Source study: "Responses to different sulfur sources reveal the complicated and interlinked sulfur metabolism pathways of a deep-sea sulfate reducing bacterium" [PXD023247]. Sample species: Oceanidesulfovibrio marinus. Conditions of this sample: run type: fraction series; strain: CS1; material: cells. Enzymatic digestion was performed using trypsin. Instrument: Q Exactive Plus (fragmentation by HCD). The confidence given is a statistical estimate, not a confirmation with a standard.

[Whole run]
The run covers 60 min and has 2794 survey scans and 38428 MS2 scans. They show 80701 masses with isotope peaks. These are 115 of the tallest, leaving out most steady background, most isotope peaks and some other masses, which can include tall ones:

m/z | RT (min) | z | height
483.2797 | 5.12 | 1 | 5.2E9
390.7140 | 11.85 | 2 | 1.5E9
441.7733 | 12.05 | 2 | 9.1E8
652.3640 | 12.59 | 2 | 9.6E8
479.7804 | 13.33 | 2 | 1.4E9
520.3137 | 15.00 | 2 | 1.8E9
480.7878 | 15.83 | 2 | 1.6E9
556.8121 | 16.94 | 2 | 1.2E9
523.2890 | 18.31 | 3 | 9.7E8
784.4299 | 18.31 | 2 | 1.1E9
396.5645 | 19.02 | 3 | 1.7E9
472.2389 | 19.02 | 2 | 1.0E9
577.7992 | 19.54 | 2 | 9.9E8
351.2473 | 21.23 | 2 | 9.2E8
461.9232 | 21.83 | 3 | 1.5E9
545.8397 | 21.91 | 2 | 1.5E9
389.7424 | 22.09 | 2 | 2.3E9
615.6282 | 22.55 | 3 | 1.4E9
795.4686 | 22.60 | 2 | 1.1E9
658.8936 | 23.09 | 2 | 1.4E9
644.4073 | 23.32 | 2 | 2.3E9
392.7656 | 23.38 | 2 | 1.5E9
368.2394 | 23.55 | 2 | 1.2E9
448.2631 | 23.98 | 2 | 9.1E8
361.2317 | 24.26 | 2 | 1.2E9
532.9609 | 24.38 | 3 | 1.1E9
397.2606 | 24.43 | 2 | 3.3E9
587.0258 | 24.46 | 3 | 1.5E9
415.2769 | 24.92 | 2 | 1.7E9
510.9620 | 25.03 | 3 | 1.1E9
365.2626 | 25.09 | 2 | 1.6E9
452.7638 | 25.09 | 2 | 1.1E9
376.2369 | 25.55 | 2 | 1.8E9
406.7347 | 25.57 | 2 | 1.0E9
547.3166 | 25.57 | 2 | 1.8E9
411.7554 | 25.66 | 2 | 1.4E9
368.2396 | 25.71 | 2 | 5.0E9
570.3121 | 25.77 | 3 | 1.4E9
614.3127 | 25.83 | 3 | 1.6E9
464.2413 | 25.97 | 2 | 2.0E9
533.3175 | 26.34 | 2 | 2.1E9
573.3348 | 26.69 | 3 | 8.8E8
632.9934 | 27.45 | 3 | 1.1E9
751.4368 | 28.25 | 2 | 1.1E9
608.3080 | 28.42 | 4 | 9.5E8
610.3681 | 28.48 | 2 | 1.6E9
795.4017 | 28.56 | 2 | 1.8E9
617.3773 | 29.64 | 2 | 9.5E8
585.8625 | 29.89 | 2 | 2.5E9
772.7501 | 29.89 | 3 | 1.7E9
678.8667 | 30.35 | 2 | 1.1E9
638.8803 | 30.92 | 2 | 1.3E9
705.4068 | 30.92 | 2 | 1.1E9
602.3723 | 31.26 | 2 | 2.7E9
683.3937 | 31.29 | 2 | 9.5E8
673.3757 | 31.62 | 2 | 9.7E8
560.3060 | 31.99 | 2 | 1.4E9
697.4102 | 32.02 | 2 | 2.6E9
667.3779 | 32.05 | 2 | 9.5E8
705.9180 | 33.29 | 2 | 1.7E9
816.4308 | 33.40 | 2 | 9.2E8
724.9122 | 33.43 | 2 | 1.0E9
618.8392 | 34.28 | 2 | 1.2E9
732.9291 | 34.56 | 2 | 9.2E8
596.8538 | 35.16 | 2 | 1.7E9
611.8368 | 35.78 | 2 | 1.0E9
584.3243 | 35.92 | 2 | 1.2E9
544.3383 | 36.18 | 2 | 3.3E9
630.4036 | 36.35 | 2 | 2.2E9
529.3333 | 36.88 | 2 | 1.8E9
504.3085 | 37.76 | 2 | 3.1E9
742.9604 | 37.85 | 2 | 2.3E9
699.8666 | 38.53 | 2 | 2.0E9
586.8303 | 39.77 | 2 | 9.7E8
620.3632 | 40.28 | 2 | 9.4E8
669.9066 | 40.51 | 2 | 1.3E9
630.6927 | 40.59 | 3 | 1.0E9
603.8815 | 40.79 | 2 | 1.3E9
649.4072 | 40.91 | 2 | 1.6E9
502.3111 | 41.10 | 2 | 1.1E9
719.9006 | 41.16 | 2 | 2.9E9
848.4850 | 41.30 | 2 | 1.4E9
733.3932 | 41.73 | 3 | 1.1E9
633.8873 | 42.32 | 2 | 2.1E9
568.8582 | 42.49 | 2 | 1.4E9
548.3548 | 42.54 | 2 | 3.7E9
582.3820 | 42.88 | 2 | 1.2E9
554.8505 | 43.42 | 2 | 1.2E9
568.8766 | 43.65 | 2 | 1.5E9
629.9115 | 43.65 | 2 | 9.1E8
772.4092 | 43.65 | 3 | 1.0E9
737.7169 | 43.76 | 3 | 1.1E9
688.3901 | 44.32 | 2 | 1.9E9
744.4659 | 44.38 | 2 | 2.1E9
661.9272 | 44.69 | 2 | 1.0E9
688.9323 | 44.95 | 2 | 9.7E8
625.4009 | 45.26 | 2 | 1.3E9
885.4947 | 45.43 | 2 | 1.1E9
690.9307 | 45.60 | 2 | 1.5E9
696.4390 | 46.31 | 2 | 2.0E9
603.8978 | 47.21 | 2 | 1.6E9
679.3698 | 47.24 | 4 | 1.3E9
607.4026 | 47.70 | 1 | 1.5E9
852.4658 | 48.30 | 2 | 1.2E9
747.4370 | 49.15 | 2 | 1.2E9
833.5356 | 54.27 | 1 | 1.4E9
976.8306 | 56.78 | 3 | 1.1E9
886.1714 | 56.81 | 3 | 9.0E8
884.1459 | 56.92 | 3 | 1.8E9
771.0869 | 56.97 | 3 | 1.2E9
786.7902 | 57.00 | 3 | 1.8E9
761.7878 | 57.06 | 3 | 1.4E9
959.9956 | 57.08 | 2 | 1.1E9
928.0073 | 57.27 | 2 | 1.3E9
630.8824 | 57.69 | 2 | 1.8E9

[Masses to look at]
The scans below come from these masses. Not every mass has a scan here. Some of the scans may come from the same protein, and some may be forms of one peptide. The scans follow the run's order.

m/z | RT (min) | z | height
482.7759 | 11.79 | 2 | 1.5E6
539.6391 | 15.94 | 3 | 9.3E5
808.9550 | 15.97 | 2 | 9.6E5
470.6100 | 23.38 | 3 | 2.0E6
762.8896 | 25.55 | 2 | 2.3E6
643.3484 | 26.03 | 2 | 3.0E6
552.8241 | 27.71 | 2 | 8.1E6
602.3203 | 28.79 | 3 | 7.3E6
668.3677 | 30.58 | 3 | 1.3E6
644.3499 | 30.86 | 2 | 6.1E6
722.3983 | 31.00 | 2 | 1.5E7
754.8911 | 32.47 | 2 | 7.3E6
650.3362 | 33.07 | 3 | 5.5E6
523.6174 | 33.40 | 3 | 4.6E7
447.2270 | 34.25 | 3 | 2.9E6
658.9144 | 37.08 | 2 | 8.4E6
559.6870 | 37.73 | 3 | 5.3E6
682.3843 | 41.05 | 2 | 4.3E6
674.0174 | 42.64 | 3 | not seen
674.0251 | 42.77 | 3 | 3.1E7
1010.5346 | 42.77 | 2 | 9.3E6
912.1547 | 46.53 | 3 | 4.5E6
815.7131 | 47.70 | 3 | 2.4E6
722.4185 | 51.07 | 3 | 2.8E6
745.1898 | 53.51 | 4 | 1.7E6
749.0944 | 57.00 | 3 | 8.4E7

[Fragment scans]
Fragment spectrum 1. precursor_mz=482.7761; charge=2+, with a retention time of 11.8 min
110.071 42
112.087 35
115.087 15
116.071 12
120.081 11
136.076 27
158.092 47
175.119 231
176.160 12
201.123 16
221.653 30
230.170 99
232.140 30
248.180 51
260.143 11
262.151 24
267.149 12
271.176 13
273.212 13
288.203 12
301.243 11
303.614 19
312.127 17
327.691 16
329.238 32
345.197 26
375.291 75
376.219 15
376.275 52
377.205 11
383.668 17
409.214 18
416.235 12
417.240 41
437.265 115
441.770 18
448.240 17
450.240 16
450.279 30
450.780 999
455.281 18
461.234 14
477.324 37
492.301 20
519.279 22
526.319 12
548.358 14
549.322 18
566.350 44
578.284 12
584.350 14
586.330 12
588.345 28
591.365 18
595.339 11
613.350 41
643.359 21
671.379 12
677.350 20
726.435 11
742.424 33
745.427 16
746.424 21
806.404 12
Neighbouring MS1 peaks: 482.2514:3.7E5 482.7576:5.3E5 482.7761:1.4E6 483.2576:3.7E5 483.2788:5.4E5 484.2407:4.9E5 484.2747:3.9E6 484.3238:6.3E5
Peak annotations:
immonium R-NH3 112.087
y1-NH3 158.092
y1 175.119
tag ion 230.170
y2-NH3 271.176
y2 288.203
b1 377.205
b2 448.240
parent-CH4SO++ 450.780
b3-CH4SO 455.281
b3 519.279
b4-CH4SO 526.319
y6 588.345
b5-CH4SO 613.350
b5 677.350
b6-CH4SO 726.435
Proposed sequence: (tmt)-M(ox)AAASLR
ID confidence: 90%
Source protein: Glycosyltransferase family 4 protein (E8L03_13010, A0ABX6NJD7)

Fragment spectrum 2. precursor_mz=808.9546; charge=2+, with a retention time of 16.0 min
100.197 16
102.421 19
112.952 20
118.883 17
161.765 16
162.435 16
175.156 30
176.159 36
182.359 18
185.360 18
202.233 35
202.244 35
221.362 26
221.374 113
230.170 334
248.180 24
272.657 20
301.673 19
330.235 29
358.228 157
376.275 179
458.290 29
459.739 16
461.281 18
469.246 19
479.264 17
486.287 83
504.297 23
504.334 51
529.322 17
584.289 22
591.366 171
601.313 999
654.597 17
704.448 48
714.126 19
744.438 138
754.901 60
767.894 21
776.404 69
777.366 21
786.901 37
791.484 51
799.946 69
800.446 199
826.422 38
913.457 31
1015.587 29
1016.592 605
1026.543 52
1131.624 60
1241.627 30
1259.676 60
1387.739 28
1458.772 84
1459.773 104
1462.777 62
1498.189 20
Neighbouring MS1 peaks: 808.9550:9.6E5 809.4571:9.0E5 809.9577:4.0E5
Peak annotations:
tag ion 230.170
a1 330.235
b1 358.228
y1 376.275
a2 458.290
b2 486.287
y2 504.334
b3-NH3 584.289
y3 591.366
b3 601.313
y4 704.448
y5 791.484
parent-H2O++ 799.946
parent-NH3++ 800.446
b5 826.422
b6 913.457
y7 1016.592
b7 1026.543
y8 1131.624
b9 1241.627
y9 1259.676
Proposed sequence: (tmt)-QQDPQSISQK(tmt)
ID confidence: 99%
Source protein: Glycosyltransferase family 4 protein (DQK91_07630, A0A6P1ZJ10)

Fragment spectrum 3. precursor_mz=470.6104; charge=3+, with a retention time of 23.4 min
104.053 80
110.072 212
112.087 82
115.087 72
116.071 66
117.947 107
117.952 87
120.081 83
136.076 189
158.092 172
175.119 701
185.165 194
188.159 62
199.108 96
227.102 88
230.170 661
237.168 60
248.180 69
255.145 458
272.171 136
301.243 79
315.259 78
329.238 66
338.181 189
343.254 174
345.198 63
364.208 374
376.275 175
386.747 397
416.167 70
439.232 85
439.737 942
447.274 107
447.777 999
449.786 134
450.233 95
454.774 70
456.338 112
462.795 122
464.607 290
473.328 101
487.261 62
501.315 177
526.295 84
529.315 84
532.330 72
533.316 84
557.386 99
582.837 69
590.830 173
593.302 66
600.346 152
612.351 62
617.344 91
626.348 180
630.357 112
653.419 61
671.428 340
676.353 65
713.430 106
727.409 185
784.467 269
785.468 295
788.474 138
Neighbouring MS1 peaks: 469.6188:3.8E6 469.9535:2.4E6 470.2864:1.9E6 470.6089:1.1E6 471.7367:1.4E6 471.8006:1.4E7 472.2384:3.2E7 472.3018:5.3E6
Peak annotations: nothing assigned
Proposed sequence: unknown

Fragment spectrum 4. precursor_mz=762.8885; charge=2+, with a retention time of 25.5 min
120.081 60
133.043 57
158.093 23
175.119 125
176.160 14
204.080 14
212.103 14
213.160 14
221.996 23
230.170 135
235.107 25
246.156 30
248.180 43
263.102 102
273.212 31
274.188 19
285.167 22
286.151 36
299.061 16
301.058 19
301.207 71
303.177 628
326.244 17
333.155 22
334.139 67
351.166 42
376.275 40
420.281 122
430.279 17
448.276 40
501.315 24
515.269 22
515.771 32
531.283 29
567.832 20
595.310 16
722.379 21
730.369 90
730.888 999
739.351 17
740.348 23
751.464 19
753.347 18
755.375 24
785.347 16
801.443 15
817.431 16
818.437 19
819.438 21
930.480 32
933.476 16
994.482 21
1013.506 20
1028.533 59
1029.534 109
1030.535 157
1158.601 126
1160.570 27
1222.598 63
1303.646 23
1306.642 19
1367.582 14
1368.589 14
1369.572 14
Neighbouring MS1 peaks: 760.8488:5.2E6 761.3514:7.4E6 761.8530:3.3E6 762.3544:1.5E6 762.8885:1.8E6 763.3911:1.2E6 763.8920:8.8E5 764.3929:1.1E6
Peak annotations:
immonium F 120.081
y1-NH3 158.093
y1 175.119
tag ion 230.170
a1 273.212
y2-H2O 285.167
y2-NH3 286.151
b1 301.207
y2 303.177
a2 420.281
b2 448.276
b3 595.310
parent-CH4SO++ 730.888
b6-CH4SO 801.443
b7 994.482
y9-CH4SO 1013.506
b9-CH4SO 1158.601
y10-CH4SO 1160.570
b9 1222.598
Proposed sequence: (tmt)-AFM(ox)AQAELDQR
ID confidence: 99%
Source protein: Glycosyltransferase family 4 protein (E8L03_13010, A0ABX6NJD7)

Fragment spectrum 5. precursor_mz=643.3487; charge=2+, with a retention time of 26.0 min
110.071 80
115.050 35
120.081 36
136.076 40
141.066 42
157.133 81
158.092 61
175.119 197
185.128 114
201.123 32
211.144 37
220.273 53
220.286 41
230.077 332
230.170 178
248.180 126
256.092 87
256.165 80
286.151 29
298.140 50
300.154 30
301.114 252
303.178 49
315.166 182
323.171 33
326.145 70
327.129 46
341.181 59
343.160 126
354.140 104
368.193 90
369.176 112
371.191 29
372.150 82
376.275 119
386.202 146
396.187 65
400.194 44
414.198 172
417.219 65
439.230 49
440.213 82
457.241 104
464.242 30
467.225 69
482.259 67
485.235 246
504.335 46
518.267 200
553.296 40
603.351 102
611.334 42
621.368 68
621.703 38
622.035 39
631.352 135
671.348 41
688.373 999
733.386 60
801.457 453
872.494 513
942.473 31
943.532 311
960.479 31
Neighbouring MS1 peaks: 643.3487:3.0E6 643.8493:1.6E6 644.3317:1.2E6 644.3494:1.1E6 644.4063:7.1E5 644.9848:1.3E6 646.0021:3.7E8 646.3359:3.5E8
Peak annotations:
b2 115.050
internal-LA-CO 157.133
y1-NH3 158.092
y1 175.119
internal-LA 185.128
b3 230.077
internal-LAA 256.165
y2-NH3 286.151
internal-DLA 300.154
y2 303.178
a4 315.166
b4 343.160
internal-DLAA 371.191
a5 386.202
b5-H2O 396.187
y3-NH3 400.194
b5 414.198
y3 417.219
a6 457.241
b6-H2O 467.225
b6 485.235
y4 518.267
y5 631.352
y6-NH3 671.348
y6 688.373
y7 801.457
y8 872.494
y9 943.532
Proposed sequence: GGDLAAIGITNQR
ID confidence: 99%
Source protein: Glycerol kinase (glpK, A0A6P1ZDV8)

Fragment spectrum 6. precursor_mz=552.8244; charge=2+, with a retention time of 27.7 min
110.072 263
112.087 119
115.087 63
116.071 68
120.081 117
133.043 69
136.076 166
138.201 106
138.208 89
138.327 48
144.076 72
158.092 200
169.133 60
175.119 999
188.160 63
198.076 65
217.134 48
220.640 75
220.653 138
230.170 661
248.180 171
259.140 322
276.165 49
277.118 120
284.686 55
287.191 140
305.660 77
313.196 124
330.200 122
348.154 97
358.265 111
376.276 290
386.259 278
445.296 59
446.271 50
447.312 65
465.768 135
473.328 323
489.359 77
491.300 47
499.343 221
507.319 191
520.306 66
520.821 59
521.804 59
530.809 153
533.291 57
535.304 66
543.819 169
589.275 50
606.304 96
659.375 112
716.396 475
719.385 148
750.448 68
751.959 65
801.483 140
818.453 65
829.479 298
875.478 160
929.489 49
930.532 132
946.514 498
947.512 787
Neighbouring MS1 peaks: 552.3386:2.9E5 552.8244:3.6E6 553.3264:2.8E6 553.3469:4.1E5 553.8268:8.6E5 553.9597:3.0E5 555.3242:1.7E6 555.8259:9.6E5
Peak annotations:
immonium R-NH3 112.087
immonium C(cam) 133.043
y1-NH3 158.092
y1 175.119
tag ion 230.170
y2-NH3 259.140
y2 276.165
b1 287.191
a2 358.265
b2 386.259
y4 446.271
b3 499.343
parent-H2O++ 543.819
y5-NH3 589.275
y5 606.304
b4 659.375
b5 716.396
y6 719.385
a6 801.483
y7 818.453
b6 829.479
b7 930.532
Proposed sequence: (tmt)-GVIC(cam)GLTR
ID confidence: 99%
Source protein: Glycerol kinase (glpK, A0A6P1ZDV8)

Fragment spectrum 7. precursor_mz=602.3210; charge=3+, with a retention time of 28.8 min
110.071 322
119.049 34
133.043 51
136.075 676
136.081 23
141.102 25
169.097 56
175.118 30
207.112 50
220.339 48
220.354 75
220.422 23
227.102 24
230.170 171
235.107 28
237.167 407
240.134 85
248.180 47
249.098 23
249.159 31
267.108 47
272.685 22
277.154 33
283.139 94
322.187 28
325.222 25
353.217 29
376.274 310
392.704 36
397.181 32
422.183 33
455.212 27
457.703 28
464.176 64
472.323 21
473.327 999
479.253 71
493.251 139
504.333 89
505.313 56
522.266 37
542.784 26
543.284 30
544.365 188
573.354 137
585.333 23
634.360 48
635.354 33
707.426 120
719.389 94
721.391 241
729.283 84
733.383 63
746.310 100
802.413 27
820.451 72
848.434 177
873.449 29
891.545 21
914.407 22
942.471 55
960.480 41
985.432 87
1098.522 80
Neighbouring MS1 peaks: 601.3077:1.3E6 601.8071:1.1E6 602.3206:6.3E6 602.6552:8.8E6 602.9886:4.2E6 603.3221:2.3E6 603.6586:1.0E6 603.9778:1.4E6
Peak annotations: nothing assigned
Proposed sequence: no peptide assigned

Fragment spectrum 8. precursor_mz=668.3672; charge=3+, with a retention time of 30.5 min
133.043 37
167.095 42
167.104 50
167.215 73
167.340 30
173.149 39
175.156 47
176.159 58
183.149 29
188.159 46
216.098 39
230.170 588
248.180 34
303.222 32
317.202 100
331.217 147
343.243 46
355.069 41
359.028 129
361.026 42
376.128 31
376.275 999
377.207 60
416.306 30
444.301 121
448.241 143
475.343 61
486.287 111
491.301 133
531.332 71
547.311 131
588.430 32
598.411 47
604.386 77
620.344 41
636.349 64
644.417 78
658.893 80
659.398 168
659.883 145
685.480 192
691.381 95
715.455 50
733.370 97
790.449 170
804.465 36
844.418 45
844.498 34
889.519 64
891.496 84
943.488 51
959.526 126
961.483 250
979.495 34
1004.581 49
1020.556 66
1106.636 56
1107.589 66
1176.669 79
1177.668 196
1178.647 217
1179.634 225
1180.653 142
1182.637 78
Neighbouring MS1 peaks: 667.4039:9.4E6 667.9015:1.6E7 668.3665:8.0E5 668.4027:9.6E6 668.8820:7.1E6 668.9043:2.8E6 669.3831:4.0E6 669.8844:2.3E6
Peak annotations:
immonium C(cam) 133.043
tag ion 230.170
y4++ 343.243
internal-C(cam)NT 376.128
y1 376.275
y2 475.343
b3 486.287
y3 588.430
y4 685.480
b6 844.418
b7 943.488
Proposed sequence: (tmt)-AGQPC(cam)TVC(cam)NTPLVK(tmt)
ID confidence: 95%
Source protein: Formamidopyrimidine-DNA glycosylase (mutM, A0ABX6NKI1)
Likely interfering peptide: (tmt)-SMVGELDK(tmt), 2+, precursor 668.88. Ions: b2 448.241, y2 491.301, b3 547.311, y3 604.386, b5 733.370, y5 790.449, y6 889.519, b7 961.483, y7 1020.556

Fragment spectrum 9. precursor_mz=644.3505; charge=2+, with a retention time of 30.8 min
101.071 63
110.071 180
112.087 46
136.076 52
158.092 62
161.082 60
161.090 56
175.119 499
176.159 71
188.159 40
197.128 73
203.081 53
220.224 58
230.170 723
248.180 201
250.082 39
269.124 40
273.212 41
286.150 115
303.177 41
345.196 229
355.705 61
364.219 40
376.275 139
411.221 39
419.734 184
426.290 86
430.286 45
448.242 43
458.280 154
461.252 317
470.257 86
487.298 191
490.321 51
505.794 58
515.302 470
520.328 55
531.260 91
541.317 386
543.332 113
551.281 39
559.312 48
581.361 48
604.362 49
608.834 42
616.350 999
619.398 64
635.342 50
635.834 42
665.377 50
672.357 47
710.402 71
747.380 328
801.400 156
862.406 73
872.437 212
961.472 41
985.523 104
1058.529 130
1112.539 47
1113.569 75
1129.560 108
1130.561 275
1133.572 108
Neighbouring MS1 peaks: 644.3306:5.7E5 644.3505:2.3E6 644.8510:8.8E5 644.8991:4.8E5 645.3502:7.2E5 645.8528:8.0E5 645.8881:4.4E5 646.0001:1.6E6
Peak annotations: nothing assigned
Proposed sequence: no reliable match

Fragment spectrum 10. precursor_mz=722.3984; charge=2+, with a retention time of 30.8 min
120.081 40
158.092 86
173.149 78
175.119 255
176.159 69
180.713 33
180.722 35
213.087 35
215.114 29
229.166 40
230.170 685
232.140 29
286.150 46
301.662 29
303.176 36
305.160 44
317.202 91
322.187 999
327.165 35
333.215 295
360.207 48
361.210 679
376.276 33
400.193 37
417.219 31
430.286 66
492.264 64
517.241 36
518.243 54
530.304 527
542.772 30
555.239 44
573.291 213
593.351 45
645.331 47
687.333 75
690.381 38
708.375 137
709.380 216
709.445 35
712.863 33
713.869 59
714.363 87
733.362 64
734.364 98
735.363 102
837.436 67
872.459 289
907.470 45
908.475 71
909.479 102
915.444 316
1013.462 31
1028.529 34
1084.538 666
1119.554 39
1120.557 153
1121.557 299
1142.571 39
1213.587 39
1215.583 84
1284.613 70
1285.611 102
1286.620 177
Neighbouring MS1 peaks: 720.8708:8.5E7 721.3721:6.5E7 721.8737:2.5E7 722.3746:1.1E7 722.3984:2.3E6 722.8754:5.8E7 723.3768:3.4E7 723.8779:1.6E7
Peak annotations:
immonium F 120.081
y1-NH3 158.092
y1 175.119
y2-NH3 215.114
tag ion 230.170
y2 232.140
y3-NH3 286.150
y3 303.176
y4-NH3 400.193
y4 417.219
y6 645.331
Proposed sequence: (tmt)-FTIHALDNAGR
ID confidence: 45%
Other possibilities: (tmt)-FDQDVAYK(tmt) 15%
Likely interfering peptide: (tmt)-SLYDQAPDFR, 2+, precursor 720.87. Ions: y2 322.187, b2 430.286, b3 593.351, b4 708.375, y6 733.362, b6 907.470, b8 1119.554

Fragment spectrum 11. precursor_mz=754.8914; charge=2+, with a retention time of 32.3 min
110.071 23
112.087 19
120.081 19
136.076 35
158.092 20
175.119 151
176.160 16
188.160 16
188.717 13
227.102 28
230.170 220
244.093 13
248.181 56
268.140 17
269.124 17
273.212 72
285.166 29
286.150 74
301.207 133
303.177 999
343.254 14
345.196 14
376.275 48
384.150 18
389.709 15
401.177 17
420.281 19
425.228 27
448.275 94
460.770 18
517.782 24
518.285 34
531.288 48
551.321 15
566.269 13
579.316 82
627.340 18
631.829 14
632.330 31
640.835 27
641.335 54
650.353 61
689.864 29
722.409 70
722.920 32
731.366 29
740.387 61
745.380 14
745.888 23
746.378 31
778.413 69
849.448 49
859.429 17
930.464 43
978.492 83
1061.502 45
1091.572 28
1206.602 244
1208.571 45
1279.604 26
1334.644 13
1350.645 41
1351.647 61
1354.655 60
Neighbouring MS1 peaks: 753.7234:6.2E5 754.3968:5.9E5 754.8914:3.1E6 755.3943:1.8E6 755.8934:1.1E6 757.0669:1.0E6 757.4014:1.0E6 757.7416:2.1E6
Compared with scan 4, this peptide measures about 15.99 Da lighter. The peaks in common include scan 4's b1, b2, y1 and y2. Moved by the same mass: that scan's b3 to 579.316, b7 to 978.492, b9 to 1206.602.
Peak annotations:
immonium R-NH3 112.087
immonium F 120.081
y1-NH3 158.092
y1 175.119
tag ion 230.170
internal-DQ 244.093
a1 273.212
y2-H2O 285.166
y2-NH3 286.150
b1 301.207
y2 303.177
y3-NH3 401.177
a2 420.281
b2 448.275
y4 531.288
a3 551.321
b3 579.316
b4 650.353
y6 731.366
parent-H2O++ 745.888
parent-NH3++ 746.378
b5 778.413
b6 849.448
y7 859.429
y8 930.464
b7 978.492
y9 1061.502
b8 1091.572
b9 1206.602
y10 1208.571
Proposed sequence: (tmt)-AFMAQAELDQR
ID confidence: 99%
Source protein: Glycosyltransferase family 4 protein (E8L03_13010, A0ABX6NJD7)

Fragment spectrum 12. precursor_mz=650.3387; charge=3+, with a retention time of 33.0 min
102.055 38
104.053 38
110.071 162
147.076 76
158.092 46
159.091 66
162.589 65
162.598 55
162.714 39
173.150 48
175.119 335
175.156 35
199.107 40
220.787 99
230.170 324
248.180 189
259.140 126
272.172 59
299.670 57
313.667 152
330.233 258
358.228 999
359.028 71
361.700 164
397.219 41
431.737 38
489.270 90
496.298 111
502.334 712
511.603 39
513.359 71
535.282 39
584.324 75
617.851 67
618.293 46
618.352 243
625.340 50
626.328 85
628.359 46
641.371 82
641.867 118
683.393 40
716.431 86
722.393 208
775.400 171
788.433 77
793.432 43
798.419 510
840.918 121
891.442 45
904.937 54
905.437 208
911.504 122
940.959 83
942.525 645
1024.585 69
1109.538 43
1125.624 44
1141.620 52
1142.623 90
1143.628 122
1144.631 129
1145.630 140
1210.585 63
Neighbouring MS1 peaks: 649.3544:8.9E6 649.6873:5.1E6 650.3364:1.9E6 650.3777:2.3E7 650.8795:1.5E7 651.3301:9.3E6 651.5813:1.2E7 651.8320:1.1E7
Peak annotations:
immonium E 102.055
immonium M 104.053
immonium H 110.071
y1-NH3 158.092
y1 175.119
tag ion 230.170
y2 272.172
b4++ 313.667
b3 489.270
b4 626.328
y10 1109.538
y11 1210.585
Proposed sequence: (tmt)-GMAHITGGGFYENIPR
ID confidence: 50%
Source protein: Phosphoribosylformylglycinamidine cyclo-ligase (purM, A0A6P1ZDC3), if the peptide is right
Likely interfering peptide: (tmt)-QPEVDLLTR, 2+, precursor 650.38. Ions: y4 502.334, b3 584.324, b4 683.393, y6 716.431, b5 798.419, b6 911.504, y8 942.525, b7 1024.585

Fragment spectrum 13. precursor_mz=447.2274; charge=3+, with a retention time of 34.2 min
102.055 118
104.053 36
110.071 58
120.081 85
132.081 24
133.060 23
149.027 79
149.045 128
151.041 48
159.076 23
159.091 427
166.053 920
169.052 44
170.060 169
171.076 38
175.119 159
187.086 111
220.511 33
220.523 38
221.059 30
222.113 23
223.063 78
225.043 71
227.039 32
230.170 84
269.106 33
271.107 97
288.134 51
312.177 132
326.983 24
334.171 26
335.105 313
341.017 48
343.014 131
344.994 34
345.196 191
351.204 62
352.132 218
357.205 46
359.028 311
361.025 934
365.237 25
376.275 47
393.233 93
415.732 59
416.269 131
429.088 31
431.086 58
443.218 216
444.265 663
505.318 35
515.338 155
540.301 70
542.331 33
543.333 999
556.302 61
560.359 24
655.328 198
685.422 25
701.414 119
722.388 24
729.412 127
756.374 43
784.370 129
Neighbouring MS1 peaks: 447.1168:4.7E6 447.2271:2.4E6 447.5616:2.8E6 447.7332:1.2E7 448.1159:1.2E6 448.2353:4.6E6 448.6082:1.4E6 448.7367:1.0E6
Peak annotations:
immonium E 102.055
immonium M 104.053
immonium H 110.071
immonium F 120.081
y1 175.119
y3++ 222.113
tag ion 230.170
y2 312.177
y5-H2O++ 334.171
a1 365.237
b1 393.233
y3 443.218
b2 540.301
y4 556.302
b3 655.328
a4 756.374
b4 784.370
Proposed sequence: (tmt)-YFDELMHR
ID confidence: 90%
Source protein: MobA-like NTP transferase domain-containing protein (E8L03_15685, A0ABX6NL05)

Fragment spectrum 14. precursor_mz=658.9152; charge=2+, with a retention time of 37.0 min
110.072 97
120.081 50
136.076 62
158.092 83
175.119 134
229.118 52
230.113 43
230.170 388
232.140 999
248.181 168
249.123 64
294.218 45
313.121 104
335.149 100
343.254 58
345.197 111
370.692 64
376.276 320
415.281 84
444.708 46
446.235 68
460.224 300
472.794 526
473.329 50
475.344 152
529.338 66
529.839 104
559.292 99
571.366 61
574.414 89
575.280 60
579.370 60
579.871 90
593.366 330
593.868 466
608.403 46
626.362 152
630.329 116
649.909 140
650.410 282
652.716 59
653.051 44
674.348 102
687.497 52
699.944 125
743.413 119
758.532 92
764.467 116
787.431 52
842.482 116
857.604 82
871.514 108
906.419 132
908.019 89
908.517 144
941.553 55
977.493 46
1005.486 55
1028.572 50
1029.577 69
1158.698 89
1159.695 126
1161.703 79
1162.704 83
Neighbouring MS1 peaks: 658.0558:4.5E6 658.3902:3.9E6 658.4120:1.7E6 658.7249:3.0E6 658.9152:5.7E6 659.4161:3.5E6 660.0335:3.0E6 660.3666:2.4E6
Peak annotations:
tag ion 230.170
b1 345.197
y1 376.276
b2 460.224
y2 475.344
b3 559.292
y3 574.414
b4 630.329
parent-H2O++ 649.909
y4 687.497
b5 743.413
y5 758.532
b6 842.482
y6 857.604
b7 941.553
Proposed sequence: (tmt)-DDVALVVK(tmt)
ID confidence: 99%
Source protein: Glycosyltransferase family 4 protein (E8L03_13010, A0ABX6NJD7)

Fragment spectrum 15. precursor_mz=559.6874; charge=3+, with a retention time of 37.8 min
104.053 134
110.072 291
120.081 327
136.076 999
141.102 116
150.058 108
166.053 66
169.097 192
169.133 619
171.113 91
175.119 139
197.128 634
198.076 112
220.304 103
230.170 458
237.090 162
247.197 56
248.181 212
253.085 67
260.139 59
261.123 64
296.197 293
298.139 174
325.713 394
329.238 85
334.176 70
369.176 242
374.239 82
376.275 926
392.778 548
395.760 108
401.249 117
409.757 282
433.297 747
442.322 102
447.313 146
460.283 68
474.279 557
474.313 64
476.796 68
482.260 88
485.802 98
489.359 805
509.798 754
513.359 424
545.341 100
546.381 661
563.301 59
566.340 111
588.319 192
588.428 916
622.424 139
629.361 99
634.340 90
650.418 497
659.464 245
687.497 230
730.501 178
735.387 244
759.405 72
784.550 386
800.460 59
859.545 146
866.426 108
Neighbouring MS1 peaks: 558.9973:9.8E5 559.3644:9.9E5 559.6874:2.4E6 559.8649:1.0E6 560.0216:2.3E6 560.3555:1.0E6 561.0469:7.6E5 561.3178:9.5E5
Peak annotations:
immonium H 110.072
tag ion 230.170
internal-PAE 298.139
b4++ 325.713
b1 329.238
internal-PAEA 369.176
b5++ 374.239
y1 376.275
b6++ 409.757
y2 433.297
b2 442.322
b7++ 474.279
internal-PAEAL 482.260
b8++ 509.798
b3 513.359
y3 546.381
b9++ 566.340
a4 622.424
b4 650.418
y4 659.464
y5 730.501
y6 859.545
Proposed sequence: (tmt)-VLAHPAEALIGK(tmt)
ID confidence: 99%
Source protein: histidine kinase (E8L03_16570, A0ABX6NIN4)

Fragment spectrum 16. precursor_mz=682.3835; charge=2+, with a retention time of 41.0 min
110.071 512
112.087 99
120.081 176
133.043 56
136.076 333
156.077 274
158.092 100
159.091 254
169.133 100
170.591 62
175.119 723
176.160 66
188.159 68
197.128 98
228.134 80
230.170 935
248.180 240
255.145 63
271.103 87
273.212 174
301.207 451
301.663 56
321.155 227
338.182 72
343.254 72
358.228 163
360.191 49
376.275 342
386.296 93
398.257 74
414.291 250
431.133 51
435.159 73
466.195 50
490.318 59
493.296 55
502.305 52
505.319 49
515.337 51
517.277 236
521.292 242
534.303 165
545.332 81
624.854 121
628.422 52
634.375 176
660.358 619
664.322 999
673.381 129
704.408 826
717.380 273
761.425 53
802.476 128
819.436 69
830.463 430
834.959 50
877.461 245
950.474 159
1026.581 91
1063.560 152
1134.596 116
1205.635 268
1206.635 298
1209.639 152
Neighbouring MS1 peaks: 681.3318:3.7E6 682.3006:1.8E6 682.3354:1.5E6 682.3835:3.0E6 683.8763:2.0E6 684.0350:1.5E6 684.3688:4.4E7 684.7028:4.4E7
Peak annotations:
immonium R-NH3 112.087
immonium Y 136.076
y1-NH3 158.092
internal-PV-CO 169.133
y1 175.119
internal-PV 197.128
tag ion 230.170
a1 273.212
b1 301.207
y2-NH3 321.155
y2 338.182
internal-PVY 360.191
a2 386.296
b2 414.291
y4-NH3 517.277
y4 534.303
b3 545.332
b4 660.358
parent-H2O++ 673.381
y6 704.408
b5 717.380
y7 819.436
b6 830.463
y8 950.474
b8 1026.581
y9 1063.560
Proposed sequence: (tmt)-AIMDGIPVYR
ID confidence: 99%
Source protein: Glycosyltransferase family 4 protein (DQK91_07630, A0A6P1ZJ10)

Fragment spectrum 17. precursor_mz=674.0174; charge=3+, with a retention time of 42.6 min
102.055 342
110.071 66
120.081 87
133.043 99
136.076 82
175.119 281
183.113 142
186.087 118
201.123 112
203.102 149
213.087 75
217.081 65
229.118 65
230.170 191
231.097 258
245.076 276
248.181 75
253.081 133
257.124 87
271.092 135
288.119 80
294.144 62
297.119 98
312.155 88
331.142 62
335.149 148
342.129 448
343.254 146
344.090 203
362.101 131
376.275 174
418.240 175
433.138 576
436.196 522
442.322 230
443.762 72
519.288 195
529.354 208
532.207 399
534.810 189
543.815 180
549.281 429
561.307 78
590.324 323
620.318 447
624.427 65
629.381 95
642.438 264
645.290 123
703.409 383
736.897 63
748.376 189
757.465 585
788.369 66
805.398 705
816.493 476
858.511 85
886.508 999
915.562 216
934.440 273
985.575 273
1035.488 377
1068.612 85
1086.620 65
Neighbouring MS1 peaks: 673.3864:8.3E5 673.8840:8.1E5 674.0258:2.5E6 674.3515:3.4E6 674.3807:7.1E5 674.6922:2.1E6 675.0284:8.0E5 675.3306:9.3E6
Peak annotations:
immonium E 102.055
immonium C(cam) 133.043
y1 175.119
internal-SL-H2O 183.113
internal-GQ 186.087
internal-SL 201.123
internal-TE-CO 203.102
internal-TE-H2O 213.087
internal-DE-CO 217.081
internal-LD 229.118
tag ion 230.170
internal-TE 231.097
internal-DE 245.076
internal-GQA 257.124
internal-TEG 288.119
y2 335.149
b1 343.254
y3 436.196
b2 442.322
b3 529.354
y4 549.281
y5 620.318
b4-H2O 624.427
b4 642.438
y6 748.376
b5 757.465
y7-NH3 788.369
y7 805.398
a6 858.511
b6 886.508
y8 934.440
b7 985.575
y9 1035.488
b8-H2O 1068.612
b8 1086.620
Proposed sequence: (tmt)-IVSLDEVTEGQAITC(cam)R
ID confidence: 90%
Source protein: MobA-like NTP transferase domain-containing protein (E8L03_15685, A0ABX6NL05)

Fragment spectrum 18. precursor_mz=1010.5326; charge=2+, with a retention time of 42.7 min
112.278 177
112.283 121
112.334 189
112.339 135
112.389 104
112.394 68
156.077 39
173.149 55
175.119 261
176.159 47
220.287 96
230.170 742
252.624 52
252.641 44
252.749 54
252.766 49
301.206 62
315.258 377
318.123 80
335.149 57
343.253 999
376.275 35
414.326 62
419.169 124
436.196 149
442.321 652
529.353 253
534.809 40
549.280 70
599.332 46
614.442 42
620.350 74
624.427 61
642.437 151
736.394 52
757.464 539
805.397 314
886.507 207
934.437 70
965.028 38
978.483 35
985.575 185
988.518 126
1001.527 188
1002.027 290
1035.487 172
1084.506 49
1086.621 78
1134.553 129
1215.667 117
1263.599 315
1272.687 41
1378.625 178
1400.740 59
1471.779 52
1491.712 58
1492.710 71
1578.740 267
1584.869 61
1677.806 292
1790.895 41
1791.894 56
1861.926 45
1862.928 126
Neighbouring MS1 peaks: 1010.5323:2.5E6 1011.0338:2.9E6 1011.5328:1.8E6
The same neutral mass as scan 17, in a different charge state and at about the same time. The peaks in common include that scan's b8, y1, y2, y3, y4, y7, y8 and y9.
Peak annotations:
y1 175.119
tag ion 230.170
a1 315.258
y2-NH3 318.123
y2 335.149
b1 343.253
a2 414.326
y3-NH3 419.169
y3 436.196
b2 442.321
b3 529.353
y4 549.280
a4 614.442
b4-H2O 624.427
b4 642.437
b5 757.464
y7 805.397
b6 886.507
y8 934.437
b7 985.575
parent-H2O++ 1001.527
parent-H2O++ M+1 1002.027
y9 1035.487
b8 1086.621
y10 1134.553
b9 1215.667
y11 1263.599
b10 1272.687
y12 1378.625
b11 1400.740
b12 1471.779
y13 1491.712
y13 M+1 1492.710
y14 1578.740
b13 1584.869
y15 1677.806
Proposed sequence: (tmt)-IVSLDEVTEGQAITC(cam)R
ID confidence: 99%
Source protein: MobA-like NTP transferase domain-containing protein (E8L03_15685, A0ABX6NL05)

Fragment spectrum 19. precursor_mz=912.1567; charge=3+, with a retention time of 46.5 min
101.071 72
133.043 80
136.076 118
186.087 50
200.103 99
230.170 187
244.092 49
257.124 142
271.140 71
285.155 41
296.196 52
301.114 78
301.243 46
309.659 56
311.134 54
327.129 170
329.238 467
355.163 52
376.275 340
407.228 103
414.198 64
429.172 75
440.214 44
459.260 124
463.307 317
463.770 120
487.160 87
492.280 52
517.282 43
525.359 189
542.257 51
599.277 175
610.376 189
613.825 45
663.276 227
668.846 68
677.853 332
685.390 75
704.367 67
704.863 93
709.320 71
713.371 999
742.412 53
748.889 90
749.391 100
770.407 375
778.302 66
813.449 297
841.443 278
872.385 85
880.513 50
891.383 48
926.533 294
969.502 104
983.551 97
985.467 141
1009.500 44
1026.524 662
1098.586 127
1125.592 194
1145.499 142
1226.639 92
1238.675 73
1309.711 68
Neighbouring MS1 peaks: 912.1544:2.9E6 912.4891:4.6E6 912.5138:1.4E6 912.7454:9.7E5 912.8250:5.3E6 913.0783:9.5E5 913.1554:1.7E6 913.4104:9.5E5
Peak annotations:
immonium Q 101.071
immonium C(cam) 133.043
internal-GQ 186.087
internal-QA 200.103
tag ion 230.170
internal-DQ 244.092
internal-QQ 257.124
internal-QAA 271.140
internal-VGQ 285.155
internal-GDQ 301.114
a1 301.243
b1 329.238
y1 376.275
internal-LGDQ 414.198
internal-GDQQ 429.172
y2 463.307
b3 525.359
y3 610.376
b4 685.390
b5 742.412
y4 770.407
b6 813.449
y5 841.443
b7 926.533
y6 969.502
b8 983.551
y7-NH3 1009.500
y7 1026.524
b9 1098.586
y8 1125.592
b10 1226.639
y9 1238.675
y10 1309.711
Proposed sequence: (tmt)-VPVC(cam)GALGDQQAALVGQAC(cam)FSK(tmt)
ID confidence: 99%
Source protein: Glycerol kinase (glpK, A0A6P1ZDV8)

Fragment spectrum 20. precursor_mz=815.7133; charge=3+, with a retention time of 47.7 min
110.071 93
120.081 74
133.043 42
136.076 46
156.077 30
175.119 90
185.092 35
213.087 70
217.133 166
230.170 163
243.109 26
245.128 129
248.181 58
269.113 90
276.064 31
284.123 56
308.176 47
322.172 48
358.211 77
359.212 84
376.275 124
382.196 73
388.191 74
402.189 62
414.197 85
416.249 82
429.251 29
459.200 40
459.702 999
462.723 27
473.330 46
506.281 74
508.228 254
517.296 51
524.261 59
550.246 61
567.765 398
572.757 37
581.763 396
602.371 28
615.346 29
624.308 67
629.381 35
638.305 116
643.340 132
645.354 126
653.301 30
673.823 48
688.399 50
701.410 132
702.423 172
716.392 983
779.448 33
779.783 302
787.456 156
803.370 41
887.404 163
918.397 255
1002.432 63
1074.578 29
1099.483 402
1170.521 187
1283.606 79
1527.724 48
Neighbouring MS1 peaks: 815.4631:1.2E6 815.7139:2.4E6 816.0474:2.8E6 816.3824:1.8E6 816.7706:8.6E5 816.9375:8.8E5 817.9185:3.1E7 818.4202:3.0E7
Peak annotations:
immonium H 110.071
immonium F 120.081
immonium C(cam) 133.043
immonium Y 136.076
y1 175.119
internal-DP-CO 185.092
internal-DP 213.087
internal-PF-CO 217.133
tag ion 230.170
internal-PF 245.128
internal-C(cam)D 276.064
internal-APD 284.123
b3++ 322.172
internal-PFL 358.211
b1 359.212
b4++ 402.189
internal-PFLA 429.251
b5++ 459.702
b2 506.281
b6++ 508.228
y3 524.261
y8++ 550.246
b7-H2O++ 572.757
b7++ 581.763
a3 615.346
b8++ 638.305
b3 643.340
y4 653.301
b9++ 673.823
b4 803.370
y6 887.404
b5 918.397
y7 1002.432
y8 1099.483
y9 1170.521
y10 1283.606
y12 1527.724
Proposed sequence: (tmt)-EFHC(cam)DPFLAPDAYEYWR
ID confidence: 99%
Source protein: Glycosyltransferase family 4 protein (E8L03_13010, A0ABX6NJD7)

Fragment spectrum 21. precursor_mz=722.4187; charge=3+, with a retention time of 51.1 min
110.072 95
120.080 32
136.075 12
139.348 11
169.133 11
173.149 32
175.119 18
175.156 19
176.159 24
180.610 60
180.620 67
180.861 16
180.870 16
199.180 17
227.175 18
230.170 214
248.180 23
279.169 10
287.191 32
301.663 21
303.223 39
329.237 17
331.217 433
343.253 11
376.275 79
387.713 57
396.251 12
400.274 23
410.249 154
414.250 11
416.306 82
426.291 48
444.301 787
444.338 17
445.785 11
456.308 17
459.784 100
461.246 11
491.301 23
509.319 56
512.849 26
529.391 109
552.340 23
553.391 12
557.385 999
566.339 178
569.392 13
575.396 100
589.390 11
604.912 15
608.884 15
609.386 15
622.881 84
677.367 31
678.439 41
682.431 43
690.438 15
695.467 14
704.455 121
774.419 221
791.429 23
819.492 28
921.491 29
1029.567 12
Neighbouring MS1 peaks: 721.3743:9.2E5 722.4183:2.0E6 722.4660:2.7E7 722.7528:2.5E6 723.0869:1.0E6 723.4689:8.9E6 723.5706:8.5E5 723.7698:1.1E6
Peak annotations:
immonium H 110.072
immonium F 120.080
tag ion 230.170
y1 376.275
y5++ 387.713
b5++ 410.249
b6++ 459.784
y6++ 461.246
y2 491.301
b7++ 509.319
b3 553.391
b8++ 566.339
b9++ 622.881
y4 677.367
b4 682.431
y5 774.419
b5 819.492
y6 921.491
Proposed sequence: (tmt)-PIIEHVVNLFPGEDK(tmt)
ID confidence: 99%
Source protein: MobA-like NTP transferase domain-containing protein (E8L03_15685, A0ABX6NL05)

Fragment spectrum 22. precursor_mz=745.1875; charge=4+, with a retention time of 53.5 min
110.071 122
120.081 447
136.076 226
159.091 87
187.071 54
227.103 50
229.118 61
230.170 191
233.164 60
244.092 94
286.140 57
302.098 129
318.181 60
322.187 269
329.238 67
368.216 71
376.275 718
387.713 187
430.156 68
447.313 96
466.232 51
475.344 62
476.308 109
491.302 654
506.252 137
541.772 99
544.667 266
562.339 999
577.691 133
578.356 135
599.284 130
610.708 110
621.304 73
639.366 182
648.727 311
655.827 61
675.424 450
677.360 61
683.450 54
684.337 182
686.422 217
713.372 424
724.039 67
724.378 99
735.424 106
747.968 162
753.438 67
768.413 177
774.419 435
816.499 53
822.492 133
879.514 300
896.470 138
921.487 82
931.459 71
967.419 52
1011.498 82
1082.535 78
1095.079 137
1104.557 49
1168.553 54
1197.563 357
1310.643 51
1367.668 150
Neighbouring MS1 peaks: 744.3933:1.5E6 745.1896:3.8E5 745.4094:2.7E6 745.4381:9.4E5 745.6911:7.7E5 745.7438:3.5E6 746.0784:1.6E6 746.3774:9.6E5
Against scan 21, the neutral mass is about 812.49 Da heavier. Recurring here: that scan's y1, y2, y4, y5, y5++ and y6. Moved by the same mass, divided by the ion's charge: that scan's b5++ to 816.499 (b11++ here).
Peak annotations:
immonium H 110.071
immonium F 120.081
tag ion 230.170
internal-AVD 286.140
internal-GED 302.098
y1 376.275
y5++ 387.713
y2 491.302
b11+++ 544.667
b12+++ 577.691
b13+++ 610.708
b14+++ 648.727
y4 677.360
b9++ 683.450
b15+++ 686.422
b10++ 747.968
y5 774.419
b11++ 816.499
y6 921.487
Proposed sequence: (tmt)-IAVDGK(tmt)PIIEHVVNLFPGEDK(tmt)
ID confidence: 99%
Source protein: MobA-like NTP transferase domain-containing protein (E8L03_15685, A0ABX6NL05)

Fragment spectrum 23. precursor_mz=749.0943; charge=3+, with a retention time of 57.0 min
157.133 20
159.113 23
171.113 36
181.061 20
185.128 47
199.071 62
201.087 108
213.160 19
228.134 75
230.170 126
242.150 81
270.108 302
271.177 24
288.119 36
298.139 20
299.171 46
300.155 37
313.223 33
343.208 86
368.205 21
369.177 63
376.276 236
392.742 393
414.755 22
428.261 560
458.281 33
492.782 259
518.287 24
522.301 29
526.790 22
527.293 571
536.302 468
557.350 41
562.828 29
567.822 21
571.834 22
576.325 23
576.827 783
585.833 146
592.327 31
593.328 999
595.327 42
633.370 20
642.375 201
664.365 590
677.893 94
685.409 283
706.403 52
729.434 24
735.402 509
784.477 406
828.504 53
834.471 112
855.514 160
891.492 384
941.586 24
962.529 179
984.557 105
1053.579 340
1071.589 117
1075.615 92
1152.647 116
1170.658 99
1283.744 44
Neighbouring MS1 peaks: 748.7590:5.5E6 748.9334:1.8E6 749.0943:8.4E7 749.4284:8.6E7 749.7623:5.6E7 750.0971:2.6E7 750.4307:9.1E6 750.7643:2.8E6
Peak annotations:
internal-IA-CO 157.133
internal-VA 171.113
internal-IA 185.128
internal-AE 201.087
internal-VI 213.160
internal-VQ 228.134
tag ion 230.170
internal-IAG 242.150
internal-AES-H2O 270.108
internal-AES 288.119
internal-QVA 299.171
internal-VAE 300.155
y5++ 368.205
y1 376.276
b2 458.281
y2 536.302
b3 557.350
y3 593.328
y4 664.365
b4 685.409
y5 735.402
b5 784.477
y6 834.471
b6 855.514
y7 891.492
y8 962.529
b7 984.557
b8-H2O 1053.579
b8 1071.589
y9 1075.615
b9-H2O 1152.647
b9 1170.658
b10 1283.744
Proposed sequence: (tmt)-LDVQVAESVIAGVAAGC(cam)K(tmt)
ID confidence: 99%
Source protein: Phosphoribosylformylglycinamidine cyclo-ligase (purM, A0A6P1ZDC3)

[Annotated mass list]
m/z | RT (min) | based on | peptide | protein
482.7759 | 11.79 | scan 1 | (tmt)-M(ox)AAASLR | Glycosyltransferase family 4 protein (A0ABX6NJD7)
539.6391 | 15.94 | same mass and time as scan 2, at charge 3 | (tmt)-QQDPQSISQK(tmt) | Glycosyltransferase family 4 protein (A0A6P1ZJ10)
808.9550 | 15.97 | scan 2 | (tmt)-QQDPQSISQK(tmt) | Glycosyltransferase family 4 protein (A0A6P1ZJ10)
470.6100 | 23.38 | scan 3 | unknown | -
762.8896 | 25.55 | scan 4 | (tmt)-AFM(ox)AQAELDQR | Glycosyltransferase family 4 protein (A0ABX6NJD7)
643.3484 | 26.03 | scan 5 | GGDLAAIGITNQR | glpK
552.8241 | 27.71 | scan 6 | (tmt)-GVIC(cam)GLTR | glpK
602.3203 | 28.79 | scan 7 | unknown | -
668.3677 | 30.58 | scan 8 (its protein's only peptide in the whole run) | (tmt)-AGQPC(cam)TVC(cam)NTPLVK(tmt) | mutM (rests on one peptide)
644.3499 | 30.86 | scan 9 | unknown | -
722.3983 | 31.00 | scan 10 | (tmt)-FTIHALDNAGR (only a guess) | -
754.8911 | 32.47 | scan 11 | (tmt)-AFMAQAELDQR | Glycosyltransferase family 4 protein (A0ABX6NJD7)
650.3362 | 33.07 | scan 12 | (tmt)-GMAHITGGGFYENIPR (uncertain) | purM, if the peptide is right
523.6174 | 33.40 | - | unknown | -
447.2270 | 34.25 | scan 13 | (tmt)-YFDELMHR | MobA-like NTP transferase domain-containing protein (A0ABX6NL05)
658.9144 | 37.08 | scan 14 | (tmt)-DDVALVVK(tmt) | Glycosyltransferase family 4 protein (A0ABX6NJD7)
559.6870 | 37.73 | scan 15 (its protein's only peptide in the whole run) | (tmt)-VLAHPAEALIGK(tmt) | histidine kinase (A0ABX6NIN4) (rests on one peptide)
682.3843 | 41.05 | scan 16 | (tmt)-AIMDGIPVYR | Glycosyltransferase family 4 protein (A0A6P1ZJ10)
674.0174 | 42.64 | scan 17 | (tmt)-IVSLDEVTEGQAITC(cam)R | MobA-like NTP transferase domain-containing protein (A0ABX6NL05)
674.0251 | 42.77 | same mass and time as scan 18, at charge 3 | (tmt)-IVSLDEVTEGQAITC(cam)R | MobA-like NTP transferase domain-containing protein (A0ABX6NL05)
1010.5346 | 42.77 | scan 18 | (tmt)-IVSLDEVTEGQAITC(cam)R | MobA-like NTP transferase domain-containing protein (A0ABX6NL05)
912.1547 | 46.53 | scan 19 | (tmt)-VPVC(cam)GALGDQQAALVGQAC(cam)FSK(tmt) | glpK
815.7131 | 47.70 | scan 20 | (tmt)-EFHC(cam)DPFLAPDAYEYWR | Glycosyltransferase family 4 protein (A0ABX6NJD7)
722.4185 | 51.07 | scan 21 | (tmt)-PIIEHVVNLFPGEDK(tmt) | MobA-like NTP transferase domain-containing protein (A0ABX6NL05)
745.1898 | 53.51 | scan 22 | (tmt)-IAVDGK(tmt)PIIEHVVNLFPGEDK(tmt) | MobA-like NTP transferase domain-containing protein (A0ABX6NL05)
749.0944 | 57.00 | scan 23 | (tmt)-LDVQVAESVIAGVAAGC(cam)K(tmt) | purM

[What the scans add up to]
- Scans 1, 4, 11, 14 and 20: 4 peptides of Glycosyltransferase family 4 protein (E8L03_13010, A0ABX6NJD7). These scans cover residues 66-82, 245-251, 418-425 and 438-448 of its 590 residues.
- Scans 2 and 16: 2 peptides of Glycosyltransferase family 4 protein (DQK91_07630, A0A6P1ZJ10). These scans cover residues 50-59 and 351-360 of its 415 residues.
- Scans 5, 6 and 19: 3 peptides of Glycerol kinase (glpK, A0A6P1ZDV8). These scans cover residues 70-82, 241-262 and 367-374 of its 503 residues.
- Scans 13, 17, 18, 21 and 22: 4 peptides of MobA-like NTP transferase domain-containing protein (E8L03_15685, A0ABX6NL05). These scans cover residues 20-40, 184-191 and 331-346 of its 542 residues.